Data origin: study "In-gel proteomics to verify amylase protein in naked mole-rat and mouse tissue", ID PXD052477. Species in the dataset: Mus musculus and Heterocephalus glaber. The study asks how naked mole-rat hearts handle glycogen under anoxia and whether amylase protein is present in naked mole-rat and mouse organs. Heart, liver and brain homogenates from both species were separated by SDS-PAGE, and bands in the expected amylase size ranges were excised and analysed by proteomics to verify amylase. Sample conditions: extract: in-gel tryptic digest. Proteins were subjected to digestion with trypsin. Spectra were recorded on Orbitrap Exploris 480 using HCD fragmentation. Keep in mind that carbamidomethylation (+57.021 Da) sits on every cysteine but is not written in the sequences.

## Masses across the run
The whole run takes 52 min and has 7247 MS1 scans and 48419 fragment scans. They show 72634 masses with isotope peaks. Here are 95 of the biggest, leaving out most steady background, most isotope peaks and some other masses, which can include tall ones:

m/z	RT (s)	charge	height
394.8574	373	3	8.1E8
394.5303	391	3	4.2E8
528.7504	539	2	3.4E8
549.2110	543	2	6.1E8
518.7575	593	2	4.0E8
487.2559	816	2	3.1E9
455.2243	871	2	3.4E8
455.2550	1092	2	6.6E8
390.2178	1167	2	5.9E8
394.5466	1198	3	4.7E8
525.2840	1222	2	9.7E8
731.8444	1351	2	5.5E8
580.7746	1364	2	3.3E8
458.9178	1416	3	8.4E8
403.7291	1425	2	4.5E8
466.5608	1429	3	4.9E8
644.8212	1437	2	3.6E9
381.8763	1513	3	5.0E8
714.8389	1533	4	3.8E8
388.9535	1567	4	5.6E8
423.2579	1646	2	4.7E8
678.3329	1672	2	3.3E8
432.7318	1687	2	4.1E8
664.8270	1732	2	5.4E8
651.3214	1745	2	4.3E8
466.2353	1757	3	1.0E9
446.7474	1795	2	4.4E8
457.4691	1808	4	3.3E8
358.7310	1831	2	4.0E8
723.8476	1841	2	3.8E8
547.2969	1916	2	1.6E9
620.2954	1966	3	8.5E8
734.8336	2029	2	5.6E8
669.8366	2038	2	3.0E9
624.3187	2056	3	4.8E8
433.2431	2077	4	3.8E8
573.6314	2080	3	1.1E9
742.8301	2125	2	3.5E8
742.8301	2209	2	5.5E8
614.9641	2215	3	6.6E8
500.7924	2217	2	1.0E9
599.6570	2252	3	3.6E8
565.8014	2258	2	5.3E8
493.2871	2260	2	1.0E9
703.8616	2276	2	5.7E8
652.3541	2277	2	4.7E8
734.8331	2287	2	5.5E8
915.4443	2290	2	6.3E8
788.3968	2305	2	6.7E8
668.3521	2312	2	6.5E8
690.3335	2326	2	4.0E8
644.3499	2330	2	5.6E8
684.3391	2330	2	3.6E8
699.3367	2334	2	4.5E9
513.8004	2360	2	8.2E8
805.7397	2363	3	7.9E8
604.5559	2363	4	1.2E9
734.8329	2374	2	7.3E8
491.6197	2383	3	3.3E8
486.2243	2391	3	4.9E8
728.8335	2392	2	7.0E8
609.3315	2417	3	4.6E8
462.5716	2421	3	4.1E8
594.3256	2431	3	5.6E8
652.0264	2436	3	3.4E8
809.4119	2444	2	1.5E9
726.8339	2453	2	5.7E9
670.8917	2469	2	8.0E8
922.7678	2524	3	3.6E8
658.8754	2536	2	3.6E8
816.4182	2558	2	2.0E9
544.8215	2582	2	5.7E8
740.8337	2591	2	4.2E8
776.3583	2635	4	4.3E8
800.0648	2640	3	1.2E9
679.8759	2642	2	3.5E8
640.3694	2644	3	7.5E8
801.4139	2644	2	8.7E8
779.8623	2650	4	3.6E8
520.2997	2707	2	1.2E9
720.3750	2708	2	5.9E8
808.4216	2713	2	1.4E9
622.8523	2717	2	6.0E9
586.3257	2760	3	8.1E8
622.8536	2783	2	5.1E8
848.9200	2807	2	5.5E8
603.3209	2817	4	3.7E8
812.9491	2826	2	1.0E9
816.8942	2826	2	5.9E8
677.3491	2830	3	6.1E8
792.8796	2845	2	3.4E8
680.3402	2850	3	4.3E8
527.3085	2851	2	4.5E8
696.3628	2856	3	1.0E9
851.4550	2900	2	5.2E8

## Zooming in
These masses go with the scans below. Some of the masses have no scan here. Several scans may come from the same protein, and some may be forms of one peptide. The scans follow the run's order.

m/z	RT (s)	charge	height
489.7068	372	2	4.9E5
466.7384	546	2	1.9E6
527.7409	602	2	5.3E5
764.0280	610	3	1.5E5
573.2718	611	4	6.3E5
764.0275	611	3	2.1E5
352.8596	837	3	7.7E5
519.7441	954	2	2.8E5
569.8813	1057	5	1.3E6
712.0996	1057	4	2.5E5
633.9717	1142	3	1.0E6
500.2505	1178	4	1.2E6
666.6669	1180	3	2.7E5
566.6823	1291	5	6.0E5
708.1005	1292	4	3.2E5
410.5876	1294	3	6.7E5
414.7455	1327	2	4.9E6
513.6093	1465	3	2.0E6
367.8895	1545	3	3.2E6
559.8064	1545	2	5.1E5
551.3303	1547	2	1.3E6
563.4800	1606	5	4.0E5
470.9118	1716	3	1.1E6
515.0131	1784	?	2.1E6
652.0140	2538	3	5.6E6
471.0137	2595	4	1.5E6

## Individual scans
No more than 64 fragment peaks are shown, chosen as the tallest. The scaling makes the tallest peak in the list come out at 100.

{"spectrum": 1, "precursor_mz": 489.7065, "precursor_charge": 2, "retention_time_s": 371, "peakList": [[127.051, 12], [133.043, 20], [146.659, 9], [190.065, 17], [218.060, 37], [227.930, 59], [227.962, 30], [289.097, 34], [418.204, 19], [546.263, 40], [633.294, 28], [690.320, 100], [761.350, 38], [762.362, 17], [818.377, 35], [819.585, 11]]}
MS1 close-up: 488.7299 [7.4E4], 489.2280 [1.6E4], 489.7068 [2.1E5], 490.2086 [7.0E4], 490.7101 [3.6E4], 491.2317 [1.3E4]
Peptide candidates:
1. CGAGSGAGGER (prob. 0.99)
Peaks accounted for: 690.32 (y8) | 546.26 (y6) | 761.35 (y9) | 218.06 (b2) | 818.38 (y10) | 289.10 (b3) | 633.29 (y7) | 133.04 (a1) | 418.20 (y4) | 190.07 (a2)

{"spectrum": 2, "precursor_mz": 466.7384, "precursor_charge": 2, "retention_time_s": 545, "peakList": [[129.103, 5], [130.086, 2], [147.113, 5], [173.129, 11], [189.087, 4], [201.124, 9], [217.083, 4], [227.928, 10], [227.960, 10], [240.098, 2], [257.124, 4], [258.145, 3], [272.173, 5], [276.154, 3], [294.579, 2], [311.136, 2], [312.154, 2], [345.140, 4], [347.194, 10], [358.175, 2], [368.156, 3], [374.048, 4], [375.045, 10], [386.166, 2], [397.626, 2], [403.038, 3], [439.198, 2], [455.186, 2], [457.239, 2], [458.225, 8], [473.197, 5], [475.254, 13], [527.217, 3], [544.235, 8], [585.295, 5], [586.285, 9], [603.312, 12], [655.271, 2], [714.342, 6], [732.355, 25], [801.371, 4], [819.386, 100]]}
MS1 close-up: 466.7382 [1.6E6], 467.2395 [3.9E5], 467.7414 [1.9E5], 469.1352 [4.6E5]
Peptide candidates:
1. ISEQQAEK (prob. 0.99)
Peaks accounted for: 819.39 (y7) | 732.36 (y6) | 475.25 (y4) | 603.31 (y5) | 173.13 (a2) | 347.19 (y3) | 201.12 (b2) | 586.29 (b5) | 458.23 (b4) | 714.34 (y6-H2O) | 473.20 (internal-SEQQ) | 585.30 (y5-H2O) | 147.11 (y1) | 129.10 (y1-H2O) | 217.08 (internal-SE) | 345.14 (internal-SEQ) | 801.37 (y7-H2O) | 257.12 (internal-QQ) | 189.09 (internal-SE-CO) | 258.15 (y2-H2O) | 368.16 (internal-EQQ-H2O) | 276.15 (y2) | 386.17 (internal-EQQ) | 312.15 (b3-H2O) | 457.24 (y4-H2O) | 130.09 (y1-NH3)

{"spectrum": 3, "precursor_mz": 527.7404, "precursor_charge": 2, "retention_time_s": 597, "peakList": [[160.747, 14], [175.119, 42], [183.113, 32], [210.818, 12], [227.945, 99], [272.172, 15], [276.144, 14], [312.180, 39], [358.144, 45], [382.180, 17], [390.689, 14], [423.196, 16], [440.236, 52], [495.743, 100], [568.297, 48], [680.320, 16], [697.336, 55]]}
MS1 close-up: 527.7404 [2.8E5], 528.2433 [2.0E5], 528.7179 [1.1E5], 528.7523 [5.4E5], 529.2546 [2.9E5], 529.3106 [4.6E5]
Peptide candidates:
1. [-17.0265]-QVM[+15.9949]EQQHR (prob. 0.99)
Peaks accounted for: 495.74 (prec-CH4SO^2+) | 697.34 (y5) | 440.24 (y3) | 568.30 (y4) | 358.14 (b3) | 175.12 (y1) | 312.18 (y2) | 183.11 (a2)

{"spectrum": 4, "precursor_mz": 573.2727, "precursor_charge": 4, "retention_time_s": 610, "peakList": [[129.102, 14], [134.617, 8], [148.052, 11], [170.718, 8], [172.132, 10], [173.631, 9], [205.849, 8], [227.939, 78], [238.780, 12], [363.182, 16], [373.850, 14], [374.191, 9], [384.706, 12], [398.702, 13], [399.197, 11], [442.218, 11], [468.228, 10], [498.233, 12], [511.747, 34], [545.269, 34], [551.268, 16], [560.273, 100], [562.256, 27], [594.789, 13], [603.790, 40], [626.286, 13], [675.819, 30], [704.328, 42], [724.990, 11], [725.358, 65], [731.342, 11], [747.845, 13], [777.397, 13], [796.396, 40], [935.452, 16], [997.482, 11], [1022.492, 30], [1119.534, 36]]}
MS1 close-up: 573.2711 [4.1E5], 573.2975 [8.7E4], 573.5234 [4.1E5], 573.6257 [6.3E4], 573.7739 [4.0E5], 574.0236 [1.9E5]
Peptide candidates:
1. VQRPEDASGGSSPSGTSKSDANR (prob. 0.99)
Peaks accounted for: 560.27 (y11^2+) | 725.36 (b6) | 704.33 (y15^2+) | 603.79 (y12^2+) | 796.40 (b7) | 1119.53 (y11) | 511.75 (y10^2+) | 1022.49 (y10) | 675.82 (y14^2+) | 562.26 (y5) | 363.18 (b6^2+) | 935.45 (y9) | 551.27 (y11-H2O^2+) | 373.85 (y11^3+) | 626.29 (b13-NH3^2+) | 777.40 (y7) | 594.79 (y12-H2O^2+) | 398.70 (b7^2+) | 747.85 (y16^2+) | 498.23 (internal-RPED) | 997.48 (b10) | 442.22 (b8^2+) | 468.23 (y9^2+)

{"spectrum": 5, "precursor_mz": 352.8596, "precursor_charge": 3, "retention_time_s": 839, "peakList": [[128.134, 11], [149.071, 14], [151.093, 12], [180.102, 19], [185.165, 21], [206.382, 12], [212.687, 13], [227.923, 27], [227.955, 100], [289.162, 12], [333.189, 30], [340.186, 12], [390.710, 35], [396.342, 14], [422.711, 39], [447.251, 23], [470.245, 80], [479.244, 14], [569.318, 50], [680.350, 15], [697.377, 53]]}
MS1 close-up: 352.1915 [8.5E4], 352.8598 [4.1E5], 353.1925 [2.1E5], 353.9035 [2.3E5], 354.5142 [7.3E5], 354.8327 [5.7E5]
Peptide candidates:
1. VLM[+15.9949]QVHASR (prob. 0.99)
Peaks accounted for: 470.25 (y4) | 697.38 (y6) | 569.32 (y5) | 422.71 (y7^2+) | 390.71 (y7-CH4SO^2+) | 333.19 (y3) | 185.17 (a2) | 680.35 (y6-NH3) | 340.19 (y6-H2O^2+)

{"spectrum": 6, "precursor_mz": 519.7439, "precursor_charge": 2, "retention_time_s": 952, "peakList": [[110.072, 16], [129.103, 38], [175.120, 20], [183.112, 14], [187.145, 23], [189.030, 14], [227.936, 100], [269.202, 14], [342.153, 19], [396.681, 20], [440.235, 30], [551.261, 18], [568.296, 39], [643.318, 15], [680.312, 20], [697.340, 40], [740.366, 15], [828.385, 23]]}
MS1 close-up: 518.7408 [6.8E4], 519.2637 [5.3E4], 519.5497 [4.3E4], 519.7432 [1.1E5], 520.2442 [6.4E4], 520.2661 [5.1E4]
Compared with scan 3, this peptide measures about 15.99 Da lighter. The peaks in common include scan 3's y1, y3, y4 and y5. Shifted by that mass: scan 3's b3 to 342.15.
Peptide candidates:
1. [-17.0265]-QVMEQQHR (prob. 0.99)
Peaks accounted for: 697.34 (y5) | 568.30 (y4) | 440.24 (y3) | 828.39 (y6) | 680.31 (y5-NH3) | 175.12 (y1) | 342.15 (b3) | 551.26 (y4-NH3) | 110.07 (imm H) | 183.11 (a2)

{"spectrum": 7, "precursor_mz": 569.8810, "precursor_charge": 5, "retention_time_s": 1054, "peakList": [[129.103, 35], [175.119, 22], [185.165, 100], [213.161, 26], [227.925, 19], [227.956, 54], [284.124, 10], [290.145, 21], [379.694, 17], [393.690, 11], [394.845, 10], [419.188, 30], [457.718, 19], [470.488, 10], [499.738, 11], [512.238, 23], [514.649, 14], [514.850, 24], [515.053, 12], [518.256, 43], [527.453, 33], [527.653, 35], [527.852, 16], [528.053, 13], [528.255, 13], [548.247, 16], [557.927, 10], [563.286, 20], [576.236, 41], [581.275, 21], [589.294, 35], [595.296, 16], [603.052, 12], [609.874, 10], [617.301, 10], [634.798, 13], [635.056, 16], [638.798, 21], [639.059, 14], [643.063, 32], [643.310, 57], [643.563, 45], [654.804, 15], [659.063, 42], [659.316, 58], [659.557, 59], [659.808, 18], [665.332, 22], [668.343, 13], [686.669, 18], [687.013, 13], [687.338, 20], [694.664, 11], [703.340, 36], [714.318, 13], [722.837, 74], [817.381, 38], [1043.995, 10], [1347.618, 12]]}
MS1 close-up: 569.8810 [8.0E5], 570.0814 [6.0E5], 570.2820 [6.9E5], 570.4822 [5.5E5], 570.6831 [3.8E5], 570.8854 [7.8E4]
Peptide candidates:
1. VLPGM[+15.9949]HHPIQM[+15.9949]KPADSEKNNAVEDR (prob. 0.99)
Peaks accounted for: 185.17 (a2) | 722.84 (y13^2+) | 518.26 (y4) | 576.24 (internal-PGM[+15.9949]HH) | 817.38 (y7) | 703.34 (y6) | 527.65 (y23^5+ 13C) | 589.29 (y5) | 527.45 (y23^5+) | 419.19 (y3) | 213.16 (b2) | 175.12 (y1) | 290.15 (y2) | 638.80 (y11^2+) | 581.28 (y10^2+) | 686.67 (y18^3+) | 527.85 (y23^5+ 13C2) | 528.05 (y23^5+ 13C3) | 714.32 (y13-NH3^2+) | 1347.62 (y12) | 284.12 (internal-PAD)

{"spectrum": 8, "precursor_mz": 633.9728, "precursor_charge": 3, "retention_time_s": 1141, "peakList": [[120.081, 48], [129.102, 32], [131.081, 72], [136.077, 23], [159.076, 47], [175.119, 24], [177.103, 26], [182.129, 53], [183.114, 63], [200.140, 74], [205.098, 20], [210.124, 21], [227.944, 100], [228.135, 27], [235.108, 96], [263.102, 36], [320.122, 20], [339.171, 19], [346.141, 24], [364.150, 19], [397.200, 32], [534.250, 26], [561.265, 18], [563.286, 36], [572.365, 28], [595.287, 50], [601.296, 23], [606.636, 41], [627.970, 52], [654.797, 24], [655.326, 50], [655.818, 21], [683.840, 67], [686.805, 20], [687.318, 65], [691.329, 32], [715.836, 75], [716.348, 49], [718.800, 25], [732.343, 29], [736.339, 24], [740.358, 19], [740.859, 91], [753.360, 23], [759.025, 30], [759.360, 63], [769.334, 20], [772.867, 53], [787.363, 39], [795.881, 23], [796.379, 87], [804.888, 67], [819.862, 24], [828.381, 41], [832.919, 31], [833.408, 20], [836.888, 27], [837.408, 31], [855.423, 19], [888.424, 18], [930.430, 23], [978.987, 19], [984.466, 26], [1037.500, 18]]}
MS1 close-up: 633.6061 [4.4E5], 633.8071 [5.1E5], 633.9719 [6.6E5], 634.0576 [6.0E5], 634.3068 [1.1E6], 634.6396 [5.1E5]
Peptide candidates:
1. QVQNGPSPEEM[+15.9949]DIQRR (prob. 0.90)
Peaks accounted for: 740.86 (y13-CH4SO^2+) | 715.84 (y12^2+) | 200.14 (a2) | 683.84 (y12-CH4SO^2+) | 804.89 (y14-CH4SO^2+) | 687.32 (y11^2+) | 772.87 (y13^2+) | 627.97 (prec-H2O^3+) | 595.29 (y9^2+) | 655.33 (y11-CH4SO^2+) | 828.38 (y14-NH3^2+) | 563.29 (y9-CH4SO^2+) | 572.37 (y4) | 228.14 (b2) | 836.89 (y14^2+) | 175.12 (y1) | 210.12 (b2-H2O) | 339.17 (b3-NH3)

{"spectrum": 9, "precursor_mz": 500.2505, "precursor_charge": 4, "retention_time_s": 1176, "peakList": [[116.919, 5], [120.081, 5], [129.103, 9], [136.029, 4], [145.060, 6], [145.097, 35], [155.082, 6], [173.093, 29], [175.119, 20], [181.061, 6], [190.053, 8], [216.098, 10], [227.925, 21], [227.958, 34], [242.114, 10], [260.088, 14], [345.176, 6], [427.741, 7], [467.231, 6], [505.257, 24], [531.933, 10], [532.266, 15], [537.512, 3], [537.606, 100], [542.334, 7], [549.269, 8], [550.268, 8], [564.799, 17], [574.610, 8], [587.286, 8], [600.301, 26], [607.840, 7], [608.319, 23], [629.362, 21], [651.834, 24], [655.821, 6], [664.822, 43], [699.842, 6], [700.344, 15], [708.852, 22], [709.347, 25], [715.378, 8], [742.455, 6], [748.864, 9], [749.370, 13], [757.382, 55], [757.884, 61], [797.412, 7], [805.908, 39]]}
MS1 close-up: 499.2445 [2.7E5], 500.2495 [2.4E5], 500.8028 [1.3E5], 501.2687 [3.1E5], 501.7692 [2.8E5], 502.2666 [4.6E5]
Peptide candidates:
1. ATSQPPNSSEAGRKPWER (prob. 0.99)
Peaks accounted for: 537.61 (y14^3+) | 757.88 (y13^2+ 13C) | 757.38 (y13^2+) | 805.91 (y14^2+) | 145.10 (a2) | 173.09 (b2) | 505.26 (y13^3+) | 651.83 (y11^2+) | 608.32 (y10^2+) | 708.85 (y12^2+) | 175.12 (y1) | 564.80 (y9^2+) | 700.34 (y12-NH3^2+) | 749.37 (y13-NH3^2+ 13C) | 242.11 (b3-H2O) | 216.10 (internal-SQ) | 748.86 (y13-NH3^2+) | 587.29 (y4) | 427.74 (y6-NH3^2+) | 467.23 (b5-H2O) | 155.08 (b2-H2O) | 699.84 (y12-H2O^2+)

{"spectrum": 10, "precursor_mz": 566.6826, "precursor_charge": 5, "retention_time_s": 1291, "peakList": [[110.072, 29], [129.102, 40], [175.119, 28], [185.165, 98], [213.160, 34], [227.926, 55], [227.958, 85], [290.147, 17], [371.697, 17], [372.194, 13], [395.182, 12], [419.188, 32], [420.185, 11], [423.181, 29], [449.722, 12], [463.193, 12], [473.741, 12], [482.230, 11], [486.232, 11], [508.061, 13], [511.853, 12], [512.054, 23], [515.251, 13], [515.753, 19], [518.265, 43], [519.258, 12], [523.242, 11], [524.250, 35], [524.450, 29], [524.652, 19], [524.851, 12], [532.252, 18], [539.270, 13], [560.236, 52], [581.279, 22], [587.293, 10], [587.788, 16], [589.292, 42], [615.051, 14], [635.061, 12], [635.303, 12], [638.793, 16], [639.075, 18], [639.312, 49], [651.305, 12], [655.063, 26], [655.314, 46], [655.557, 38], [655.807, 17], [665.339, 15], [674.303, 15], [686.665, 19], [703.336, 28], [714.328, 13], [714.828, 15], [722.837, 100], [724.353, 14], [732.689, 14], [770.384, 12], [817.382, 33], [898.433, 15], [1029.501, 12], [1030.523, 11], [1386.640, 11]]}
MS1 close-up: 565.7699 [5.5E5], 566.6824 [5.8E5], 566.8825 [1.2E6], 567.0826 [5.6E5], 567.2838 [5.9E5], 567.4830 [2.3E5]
Against scan 7, this peptide measures about 15.99 Da lighter. Recurring here: scan 7's y4, y5, y6, y7, y10^2+, y11^2+, y13^2+ and y18^3+. Moved by the same mass, divided by the ion's charge: scan 7's y23^5+ to 524.25.
Peptide candidates:
1. VLPGMHHPIQM[+15.9949]KPADSEKNNAVEDR (prob. 0.90)
2. VLPGM[+15.9949]HHPIQMKPADSEKNNAVEDR (prob. 0.10)
The peaks do not settle the modification site.
Fragments explained for the leading candidate: 722.84 (y13^2+) | 185.17 (a2) | 560.24 (internal-PGMHH) | 518.27 (y4) | 589.29 (y5) | 524.25 (y23^5+) | 213.16 (b2) | 817.38 (y7) | 419.19 (y3) | 423.18 (internal-PGMH) | 524.45 (y23^5+ 13C) | 110.07 (imm H) | 703.34 (y6) | 175.12 (y1) | 581.28 (y10^2+) | 686.67 (y18^3+) | 524.65 (y23^5+ 13C2) | 290.15 (y2) | 638.79 (y11^2+) | 714.83 (y13-NH3^2+ 13C) | 674.30 (y12^2+) | 714.33 (y13-NH3^2+) | 1029.50 (y18^2+) | 524.85 (y23^5+ 13C3) | 486.23 (internal-EKNN) | 482.23 (y13^3+)

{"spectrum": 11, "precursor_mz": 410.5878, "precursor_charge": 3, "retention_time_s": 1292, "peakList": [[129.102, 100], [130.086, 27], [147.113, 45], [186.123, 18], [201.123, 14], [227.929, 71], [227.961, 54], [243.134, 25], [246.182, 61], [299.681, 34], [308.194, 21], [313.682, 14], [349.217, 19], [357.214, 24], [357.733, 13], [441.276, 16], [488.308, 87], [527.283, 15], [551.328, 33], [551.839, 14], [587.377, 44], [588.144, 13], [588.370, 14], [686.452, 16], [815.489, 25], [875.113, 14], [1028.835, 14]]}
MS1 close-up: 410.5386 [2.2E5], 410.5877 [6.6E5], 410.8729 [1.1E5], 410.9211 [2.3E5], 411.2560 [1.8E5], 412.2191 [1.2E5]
Peptide candidates:
1. KTGKEVVLEVK (prob. 0.99)
Peaks accounted for: 129.10 (y1-H2O) | 488.31 (y4) | 246.18 (y2) | 147.11 (y1) | 587.38 (y5) | 551.33 (y10^2+) | 130.09 (y1-NH3) | 243.13 (internal-LE) | 815.49 (y7) | 357.21 (y3-H2O) | 186.12 (internal-GK) | 686.45 (y6) | 527.28 (b5-NH3) | 313.68 (b6-NH3^2+)

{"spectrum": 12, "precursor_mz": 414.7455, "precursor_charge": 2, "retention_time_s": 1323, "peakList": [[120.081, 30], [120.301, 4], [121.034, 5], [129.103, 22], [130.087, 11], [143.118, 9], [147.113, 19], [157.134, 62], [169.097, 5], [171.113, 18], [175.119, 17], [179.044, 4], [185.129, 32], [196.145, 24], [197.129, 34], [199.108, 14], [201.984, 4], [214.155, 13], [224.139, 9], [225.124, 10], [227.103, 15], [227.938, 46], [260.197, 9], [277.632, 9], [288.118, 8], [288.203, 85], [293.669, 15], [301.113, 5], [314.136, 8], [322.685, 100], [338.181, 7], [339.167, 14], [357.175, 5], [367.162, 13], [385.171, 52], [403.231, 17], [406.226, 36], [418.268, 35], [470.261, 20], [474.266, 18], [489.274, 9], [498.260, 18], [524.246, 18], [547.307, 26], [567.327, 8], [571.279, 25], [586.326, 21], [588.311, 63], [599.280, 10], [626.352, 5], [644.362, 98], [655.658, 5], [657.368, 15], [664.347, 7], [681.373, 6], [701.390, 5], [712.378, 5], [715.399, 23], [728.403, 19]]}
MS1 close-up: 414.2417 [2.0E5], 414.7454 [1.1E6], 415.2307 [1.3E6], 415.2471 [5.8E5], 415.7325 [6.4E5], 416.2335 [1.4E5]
Peptide candidates:
1. IAPESAIK (prob. 0.95)
Peaks accounted for: 322.69 (y6^2+) | 644.36 (y6) | 157.13 (a2) | 385.17 (internal-APES) | 418.27 (y4) | 185.13 (b2) | 547.31 (y5) | 715.40 (y7) | 129.10 (y1-H2O) | 470.26 (a5) | 147.11 (y1) | 498.26 (b5) | 130.09 (y1-NH3) | 260.20 (y2) | 314.14 (internal-PES) | 288.12 (internal-ESA) | 626.35 (y6-H2O)

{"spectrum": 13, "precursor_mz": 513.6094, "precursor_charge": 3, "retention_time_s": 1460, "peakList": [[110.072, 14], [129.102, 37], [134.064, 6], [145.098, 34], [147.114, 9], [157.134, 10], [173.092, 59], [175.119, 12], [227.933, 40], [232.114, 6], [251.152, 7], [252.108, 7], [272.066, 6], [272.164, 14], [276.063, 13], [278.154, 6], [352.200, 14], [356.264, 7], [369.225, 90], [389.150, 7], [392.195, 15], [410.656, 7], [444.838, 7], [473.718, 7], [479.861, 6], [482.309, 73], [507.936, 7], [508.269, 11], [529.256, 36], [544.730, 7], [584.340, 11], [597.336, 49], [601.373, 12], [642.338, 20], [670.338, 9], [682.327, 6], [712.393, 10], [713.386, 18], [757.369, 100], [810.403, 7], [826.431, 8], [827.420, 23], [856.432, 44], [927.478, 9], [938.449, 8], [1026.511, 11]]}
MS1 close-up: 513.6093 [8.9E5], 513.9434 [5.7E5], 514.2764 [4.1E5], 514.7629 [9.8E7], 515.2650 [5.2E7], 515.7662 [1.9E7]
Peptide candidates:
1. KAALEAQNALHNMK (prob. 0.99)
Peaks accounted for: 129.10 (y1-H2O) | 529.26 (y4) | 827.42 (y7) | 642.34 (y5) | 713.39 (y6) | 392.20 (y3) | 110.07 (imm H) | 1026.51 (y9) | 508.27 (prec-NH3^3+ 13C) | 584.34 (b6) | 712.39 (b7) | 147.11 (y1) | 670.34 (y12^2+) | 826.43 (b8) | 938.45 (y8-NH3) | 507.94 (prec-NH3^3+) | 810.40 (y7-NH3) | 278.15 (y2)

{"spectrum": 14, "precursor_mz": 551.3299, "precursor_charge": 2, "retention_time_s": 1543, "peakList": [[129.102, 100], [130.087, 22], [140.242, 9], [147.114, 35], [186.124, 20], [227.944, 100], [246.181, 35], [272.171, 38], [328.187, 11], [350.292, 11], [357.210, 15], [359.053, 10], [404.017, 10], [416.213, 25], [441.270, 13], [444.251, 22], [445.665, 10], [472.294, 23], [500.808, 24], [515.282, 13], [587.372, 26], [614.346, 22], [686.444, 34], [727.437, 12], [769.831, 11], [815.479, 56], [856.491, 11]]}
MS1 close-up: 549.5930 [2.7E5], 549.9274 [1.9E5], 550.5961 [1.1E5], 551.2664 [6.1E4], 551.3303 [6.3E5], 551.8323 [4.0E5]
Relative to scan 11, this peptide measures about 128.10 Da lighter. Shared peaks include that scan's y1, y2, y5, y6 and y7.
Peptide candidates:
1. TGKEVVLEVK (prob. 0.99)
Peaks accounted for: 129.10 (y1-H2O) | 815.48 (y7) | 246.18 (y2) | 147.11 (y1) | 686.44 (y6) | 587.37 (y5) | 416.21 (b4) | 500.81 (y9^2+) | 472.29 (y8^2+) | 614.35 (b6) | 130.09 (y1-NH3) | 186.12 (internal-GK) | 357.21 (y3-H2O) | 441.27 (internal-EVVL) | 515.28 (b5) | 727.44 (b7) | 856.49 (b8) | 328.19 (internal-EVV)

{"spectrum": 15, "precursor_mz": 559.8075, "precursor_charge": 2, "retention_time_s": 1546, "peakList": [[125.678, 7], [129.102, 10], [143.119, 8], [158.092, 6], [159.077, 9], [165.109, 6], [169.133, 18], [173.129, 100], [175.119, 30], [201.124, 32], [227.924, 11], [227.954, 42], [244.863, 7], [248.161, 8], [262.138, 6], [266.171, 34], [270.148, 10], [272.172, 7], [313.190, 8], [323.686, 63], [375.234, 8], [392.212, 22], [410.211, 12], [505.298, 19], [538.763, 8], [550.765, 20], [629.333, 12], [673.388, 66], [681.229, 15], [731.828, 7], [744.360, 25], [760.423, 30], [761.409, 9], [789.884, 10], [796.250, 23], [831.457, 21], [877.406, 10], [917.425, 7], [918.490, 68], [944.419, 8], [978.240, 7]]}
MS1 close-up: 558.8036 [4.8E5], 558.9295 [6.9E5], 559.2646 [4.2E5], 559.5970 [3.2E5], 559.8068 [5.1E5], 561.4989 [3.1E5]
Peptide candidates:
1. SLSASPALGSTK (prob. 0.99)
Peaks accounted for: 173.13 (a2) | 918.49 (y10) | 673.39 (y7) | 201.12 (b2) | 760.42 (y8) | 392.21 (y4) | 831.46 (y9) | 505.30 (y5) | 270.15 (b3-H2O) | 129.10 (y1-H2O) | 159.08 (internal-SA) | 248.16 (y2)

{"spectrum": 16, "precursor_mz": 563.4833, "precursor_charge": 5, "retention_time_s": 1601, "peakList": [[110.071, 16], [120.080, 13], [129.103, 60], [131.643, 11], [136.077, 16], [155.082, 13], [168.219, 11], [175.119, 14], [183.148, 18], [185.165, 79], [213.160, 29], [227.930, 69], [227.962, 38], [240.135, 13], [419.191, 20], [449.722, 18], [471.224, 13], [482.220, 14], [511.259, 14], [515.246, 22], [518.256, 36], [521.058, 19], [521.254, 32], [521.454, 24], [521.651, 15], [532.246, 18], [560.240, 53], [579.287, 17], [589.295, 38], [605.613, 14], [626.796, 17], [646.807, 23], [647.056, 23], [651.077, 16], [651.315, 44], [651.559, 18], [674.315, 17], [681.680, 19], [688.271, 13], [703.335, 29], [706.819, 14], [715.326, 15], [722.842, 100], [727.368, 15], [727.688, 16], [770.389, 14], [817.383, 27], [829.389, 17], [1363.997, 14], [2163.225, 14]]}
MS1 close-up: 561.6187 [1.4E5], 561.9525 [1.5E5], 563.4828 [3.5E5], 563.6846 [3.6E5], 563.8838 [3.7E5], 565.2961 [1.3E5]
Compared with scan 10, this peptide measures about 16.00 Da lighter. Recurring here: that scan's y3, y4, y5, y6, y7, y12^2+, y13^2+ and y13^3+.
Peptide candidates:
1. VLPGMHHPIQMKPADSEKNNAVEDR (prob. 0.90)
Peaks accounted for: 722.84 (y13^2+) | 185.17 (a2) | 560.24 (internal-PGMHH) | 589.30 (y5) | 518.26 (y4) | 213.16 (b2) | 703.34 (y6) | 817.38 (y7) | 419.19 (y3) | 674.32 (y12^2+) | 110.07 (imm H) | 482.22 (y13^3+) | 175.12 (y1)

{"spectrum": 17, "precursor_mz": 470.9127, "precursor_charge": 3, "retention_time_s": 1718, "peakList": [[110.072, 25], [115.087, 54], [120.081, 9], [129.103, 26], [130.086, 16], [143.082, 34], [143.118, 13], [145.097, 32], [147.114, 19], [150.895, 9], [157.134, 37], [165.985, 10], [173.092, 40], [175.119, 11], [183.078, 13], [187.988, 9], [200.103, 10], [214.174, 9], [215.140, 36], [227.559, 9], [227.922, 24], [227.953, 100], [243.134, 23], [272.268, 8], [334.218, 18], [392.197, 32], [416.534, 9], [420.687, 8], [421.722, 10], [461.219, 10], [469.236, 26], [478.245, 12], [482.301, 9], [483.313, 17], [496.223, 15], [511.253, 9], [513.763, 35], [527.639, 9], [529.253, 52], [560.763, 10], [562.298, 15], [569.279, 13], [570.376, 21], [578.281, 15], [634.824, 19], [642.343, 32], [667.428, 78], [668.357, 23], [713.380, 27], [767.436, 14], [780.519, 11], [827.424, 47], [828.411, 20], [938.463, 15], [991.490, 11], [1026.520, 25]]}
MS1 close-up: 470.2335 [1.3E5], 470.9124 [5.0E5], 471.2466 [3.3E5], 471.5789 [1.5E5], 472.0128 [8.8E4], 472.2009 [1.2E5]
Against scan 13, this peptide measures about 128.09 Da lighter. The peaks in common include that scan's y1, y3, y4, y5, y6, y7 and y9.
Peptide candidates:
1. AALEAQNALHNMK (prob. 0.99)
Peaks accounted for: 115.09 (a2) | 529.25 (y4) | 827.42 (y7) | 513.76 (y9^2+) | 143.08 (b2) | 392.20 (y3) | 642.34 (y5) | 713.38 (y6) | 129.10 (y1-H2O) | 1026.52 (y9) | 110.07 (imm H) | 147.11 (y1) | 634.82 (y11^2+) | 130.09 (y1-NH3) | 578.28 (y10^2+) | 938.46 (y8-NH3) | 569.28 (y10-H2O^2+) | 478.25 (y8^2+)

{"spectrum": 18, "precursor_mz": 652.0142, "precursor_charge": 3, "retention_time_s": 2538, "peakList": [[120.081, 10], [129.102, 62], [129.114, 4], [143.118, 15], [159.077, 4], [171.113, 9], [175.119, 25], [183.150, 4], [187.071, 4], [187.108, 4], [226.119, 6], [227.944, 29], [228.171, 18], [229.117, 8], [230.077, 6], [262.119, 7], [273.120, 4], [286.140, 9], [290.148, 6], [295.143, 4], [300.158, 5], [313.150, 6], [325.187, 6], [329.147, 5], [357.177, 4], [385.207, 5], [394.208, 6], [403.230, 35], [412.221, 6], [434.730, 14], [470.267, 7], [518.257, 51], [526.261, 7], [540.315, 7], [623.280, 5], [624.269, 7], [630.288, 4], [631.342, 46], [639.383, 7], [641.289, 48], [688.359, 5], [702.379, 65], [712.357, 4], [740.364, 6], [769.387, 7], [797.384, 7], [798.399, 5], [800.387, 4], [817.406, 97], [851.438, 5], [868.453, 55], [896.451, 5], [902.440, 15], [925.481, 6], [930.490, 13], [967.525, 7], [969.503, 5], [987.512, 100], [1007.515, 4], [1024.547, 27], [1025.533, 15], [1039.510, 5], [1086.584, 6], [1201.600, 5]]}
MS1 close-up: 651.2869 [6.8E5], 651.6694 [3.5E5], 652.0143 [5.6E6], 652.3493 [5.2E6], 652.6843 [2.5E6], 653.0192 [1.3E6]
Peptide candidates:
1. VKPAGSVNDVGLDALDLDR (prob. 0.99)
Peaks accounted for: 987.51 (y9) | 817.41 (y7) | 702.38 (y6) | 868.45 (b9) | 518.26 (y4) | 631.34 (y5) | 403.23 (y3) | 1024.55 (b11) | 175.12 (y1) | 228.17 (b2) | 143.12 (internal-GL-CO) | 434.73 (b9^2+) | 930.49 (y8) | 286.14 (internal-GLD) | 171.11 (internal-GL) | 229.12 (internal-LD) | 526.26 (internal-PAGSVN) | 967.53 (b10) | 639.38 (b7) | 540.32 (b6) | 230.08 (internal-ND) | 226.12 (internal-PAG) | 1086.58 (y10) | 412.22 (internal-PAGSV) | 290.15 (y2) | 313.15 (internal-PAGS) | 969.50 (y9-H2O) | 1201.60 (y11) | 329.15 (internal-VND) | 300.16 (internal-LDA) | 385.21 (internal-DVGL) | 187.11 (internal-SV) | 159.08 (internal-DA-CO) | 187.07 (internal-DA) | 273.12 (y2-NH3) | 1007.52 (b11-NH3) | 129.11 (imm R) | 800.39 (y7-NH3) | 357.18 (internal-GLDA)

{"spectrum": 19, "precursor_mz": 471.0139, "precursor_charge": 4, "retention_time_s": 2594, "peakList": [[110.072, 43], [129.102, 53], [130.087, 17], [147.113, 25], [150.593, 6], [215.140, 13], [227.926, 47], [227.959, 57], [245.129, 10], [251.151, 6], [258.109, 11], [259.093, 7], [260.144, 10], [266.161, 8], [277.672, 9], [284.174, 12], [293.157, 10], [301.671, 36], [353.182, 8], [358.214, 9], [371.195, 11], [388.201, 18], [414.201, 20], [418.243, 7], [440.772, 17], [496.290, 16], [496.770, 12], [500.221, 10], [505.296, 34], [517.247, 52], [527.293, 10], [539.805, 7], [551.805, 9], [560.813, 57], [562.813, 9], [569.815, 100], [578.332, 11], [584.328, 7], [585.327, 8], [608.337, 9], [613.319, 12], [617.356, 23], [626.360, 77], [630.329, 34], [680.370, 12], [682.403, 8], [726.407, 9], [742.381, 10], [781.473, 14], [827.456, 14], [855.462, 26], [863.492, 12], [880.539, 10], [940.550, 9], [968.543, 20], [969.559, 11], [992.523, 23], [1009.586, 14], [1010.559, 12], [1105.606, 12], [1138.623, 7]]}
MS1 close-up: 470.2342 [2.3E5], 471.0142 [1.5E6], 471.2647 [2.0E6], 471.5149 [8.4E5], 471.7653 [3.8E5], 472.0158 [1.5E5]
Peptide candidates:
1. MKQEILEEVVRELHK (prob. 0.99)
Peaks accounted for: 569.82 (y9^2+) | 626.36 (y10^2+) | 560.81 (y9-H2O^2+) | 129.10 (y1-H2O) | 517.25 (b4) | 110.07 (imm H) | 505.30 (y8^2+) | 630.33 (b5) | 147.11 (y1) | 617.36 (y10-H2O^2+) | 388.20 (b3) | 440.77 (y7^2+) | 130.09 (y1-NH3) | 496.29 (y8-H2O^2+) | 1009.59 (y8) | 781.47 (y6) | 284.17 (y2) | 371.20 (internal-QEI) | 258.11 (internal-QE) | 260.14 (b2) | 500.22 (b4-NH3) | 880.54 (y7) | 266.16 (y2-H2O) | 682.40 (y5) | 353.18 (internal-QEI-H2O) | 1138.62 (y9) | 259.09 (internal-EE) | 251.15 (internal-LH)

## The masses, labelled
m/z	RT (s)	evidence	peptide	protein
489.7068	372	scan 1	CGAGSGAGGER	Snta1
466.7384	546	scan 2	ISEQQAEK	Slc25a25
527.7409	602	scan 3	[-17.0265]-QVM[+15.9949]EQQHR	Evl
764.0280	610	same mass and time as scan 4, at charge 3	VQRPEDASGGSSPSGTSKSDANR	Evl
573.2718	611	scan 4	VQRPEDASGGSSPSGTSKSDANR	Evl
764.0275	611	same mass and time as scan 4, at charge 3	VQRPEDASGGSSPSGTSKSDANR	Evl
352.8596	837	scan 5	VLM[+15.9949]QVHASR	Slc25a25
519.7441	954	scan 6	[-17.0265]-QVMEQQHR	Evl
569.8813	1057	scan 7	VLPGM[+15.9949]HHPIQM[+15.9949]KPADSEKNNAVEDR	Celf1
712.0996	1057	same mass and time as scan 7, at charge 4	VLPGM[+15.9949]HHPIQM[+15.9949]KPADSEKNNAVEDR	Celf1
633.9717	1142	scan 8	QVQNGPSPEEM[+15.9949]DIQRR	Evl
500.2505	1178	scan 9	ATSQPPNSSEAGRKPWER	Evl
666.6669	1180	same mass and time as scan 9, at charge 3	ATSQPPNSSEAGRKPWER	Evl
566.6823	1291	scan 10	VLPGMHHPIQM[+15.9949]KPADSEKNNAVEDR (site uncertain)	Celf1
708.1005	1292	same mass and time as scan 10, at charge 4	VLPGMHHPIQM[+15.9949]KPADSEKNNAVEDR (site uncertain)	Celf1
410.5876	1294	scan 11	KTGKEVVLEVK	Snta1
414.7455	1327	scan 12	IAPESAIK	Slc25a25 (or a close relative)
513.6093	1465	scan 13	KAALEAQNALHNMK	Celf1
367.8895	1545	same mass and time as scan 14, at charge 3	TGKEVVLEVK	Snta1
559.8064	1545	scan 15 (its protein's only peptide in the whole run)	SLSASPALGSTK	Nadk (rests on one peptide)
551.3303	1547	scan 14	TGKEVVLEVK	Snta1
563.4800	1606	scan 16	VLPGMHHPIQMKPADSEKNNAVEDR	Celf1
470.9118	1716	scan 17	AALEAQNALHNMK	Celf1
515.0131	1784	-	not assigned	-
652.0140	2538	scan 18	VKPAGSVNDVGLDALDLDR	Evl
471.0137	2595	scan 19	MKQEILEEVVRELHK	Evl

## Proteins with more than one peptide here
- Scans 1, 11 and 14: 3 peptides of Alpha-1-syntrophin (Snta1, Q61234, Mus musculus). These scans cover residues 17-27 and 151-161 of its 503 residues.
- Scans 2, 5 and 12: 3 peptides of Mitochondrial adenyl nucleotide antiporter SLC25A25 (Slc25a25, A2ASZ8, Mus musculus). These scans cover residues 114-121, 212-220 and 253-260 of its 469 residues. 1 of the peptides could also come from a close relative.
- Scans 3, 4, 6, 8, 9, 18 and 19: 6 peptides of Ena/VASP-like protein (Evl, P70429, Mus musculus). These scans cover residues 124-147, 233-255, 309-326 and 362-395 of its 414 residues.
- Scans 7, 10, 13, 16 and 17: 3 peptides of CUGBP Elav-like family member 1 (Celf1, P28659, Mus musculus). These scans cover residues 70-108 of its 486 residues.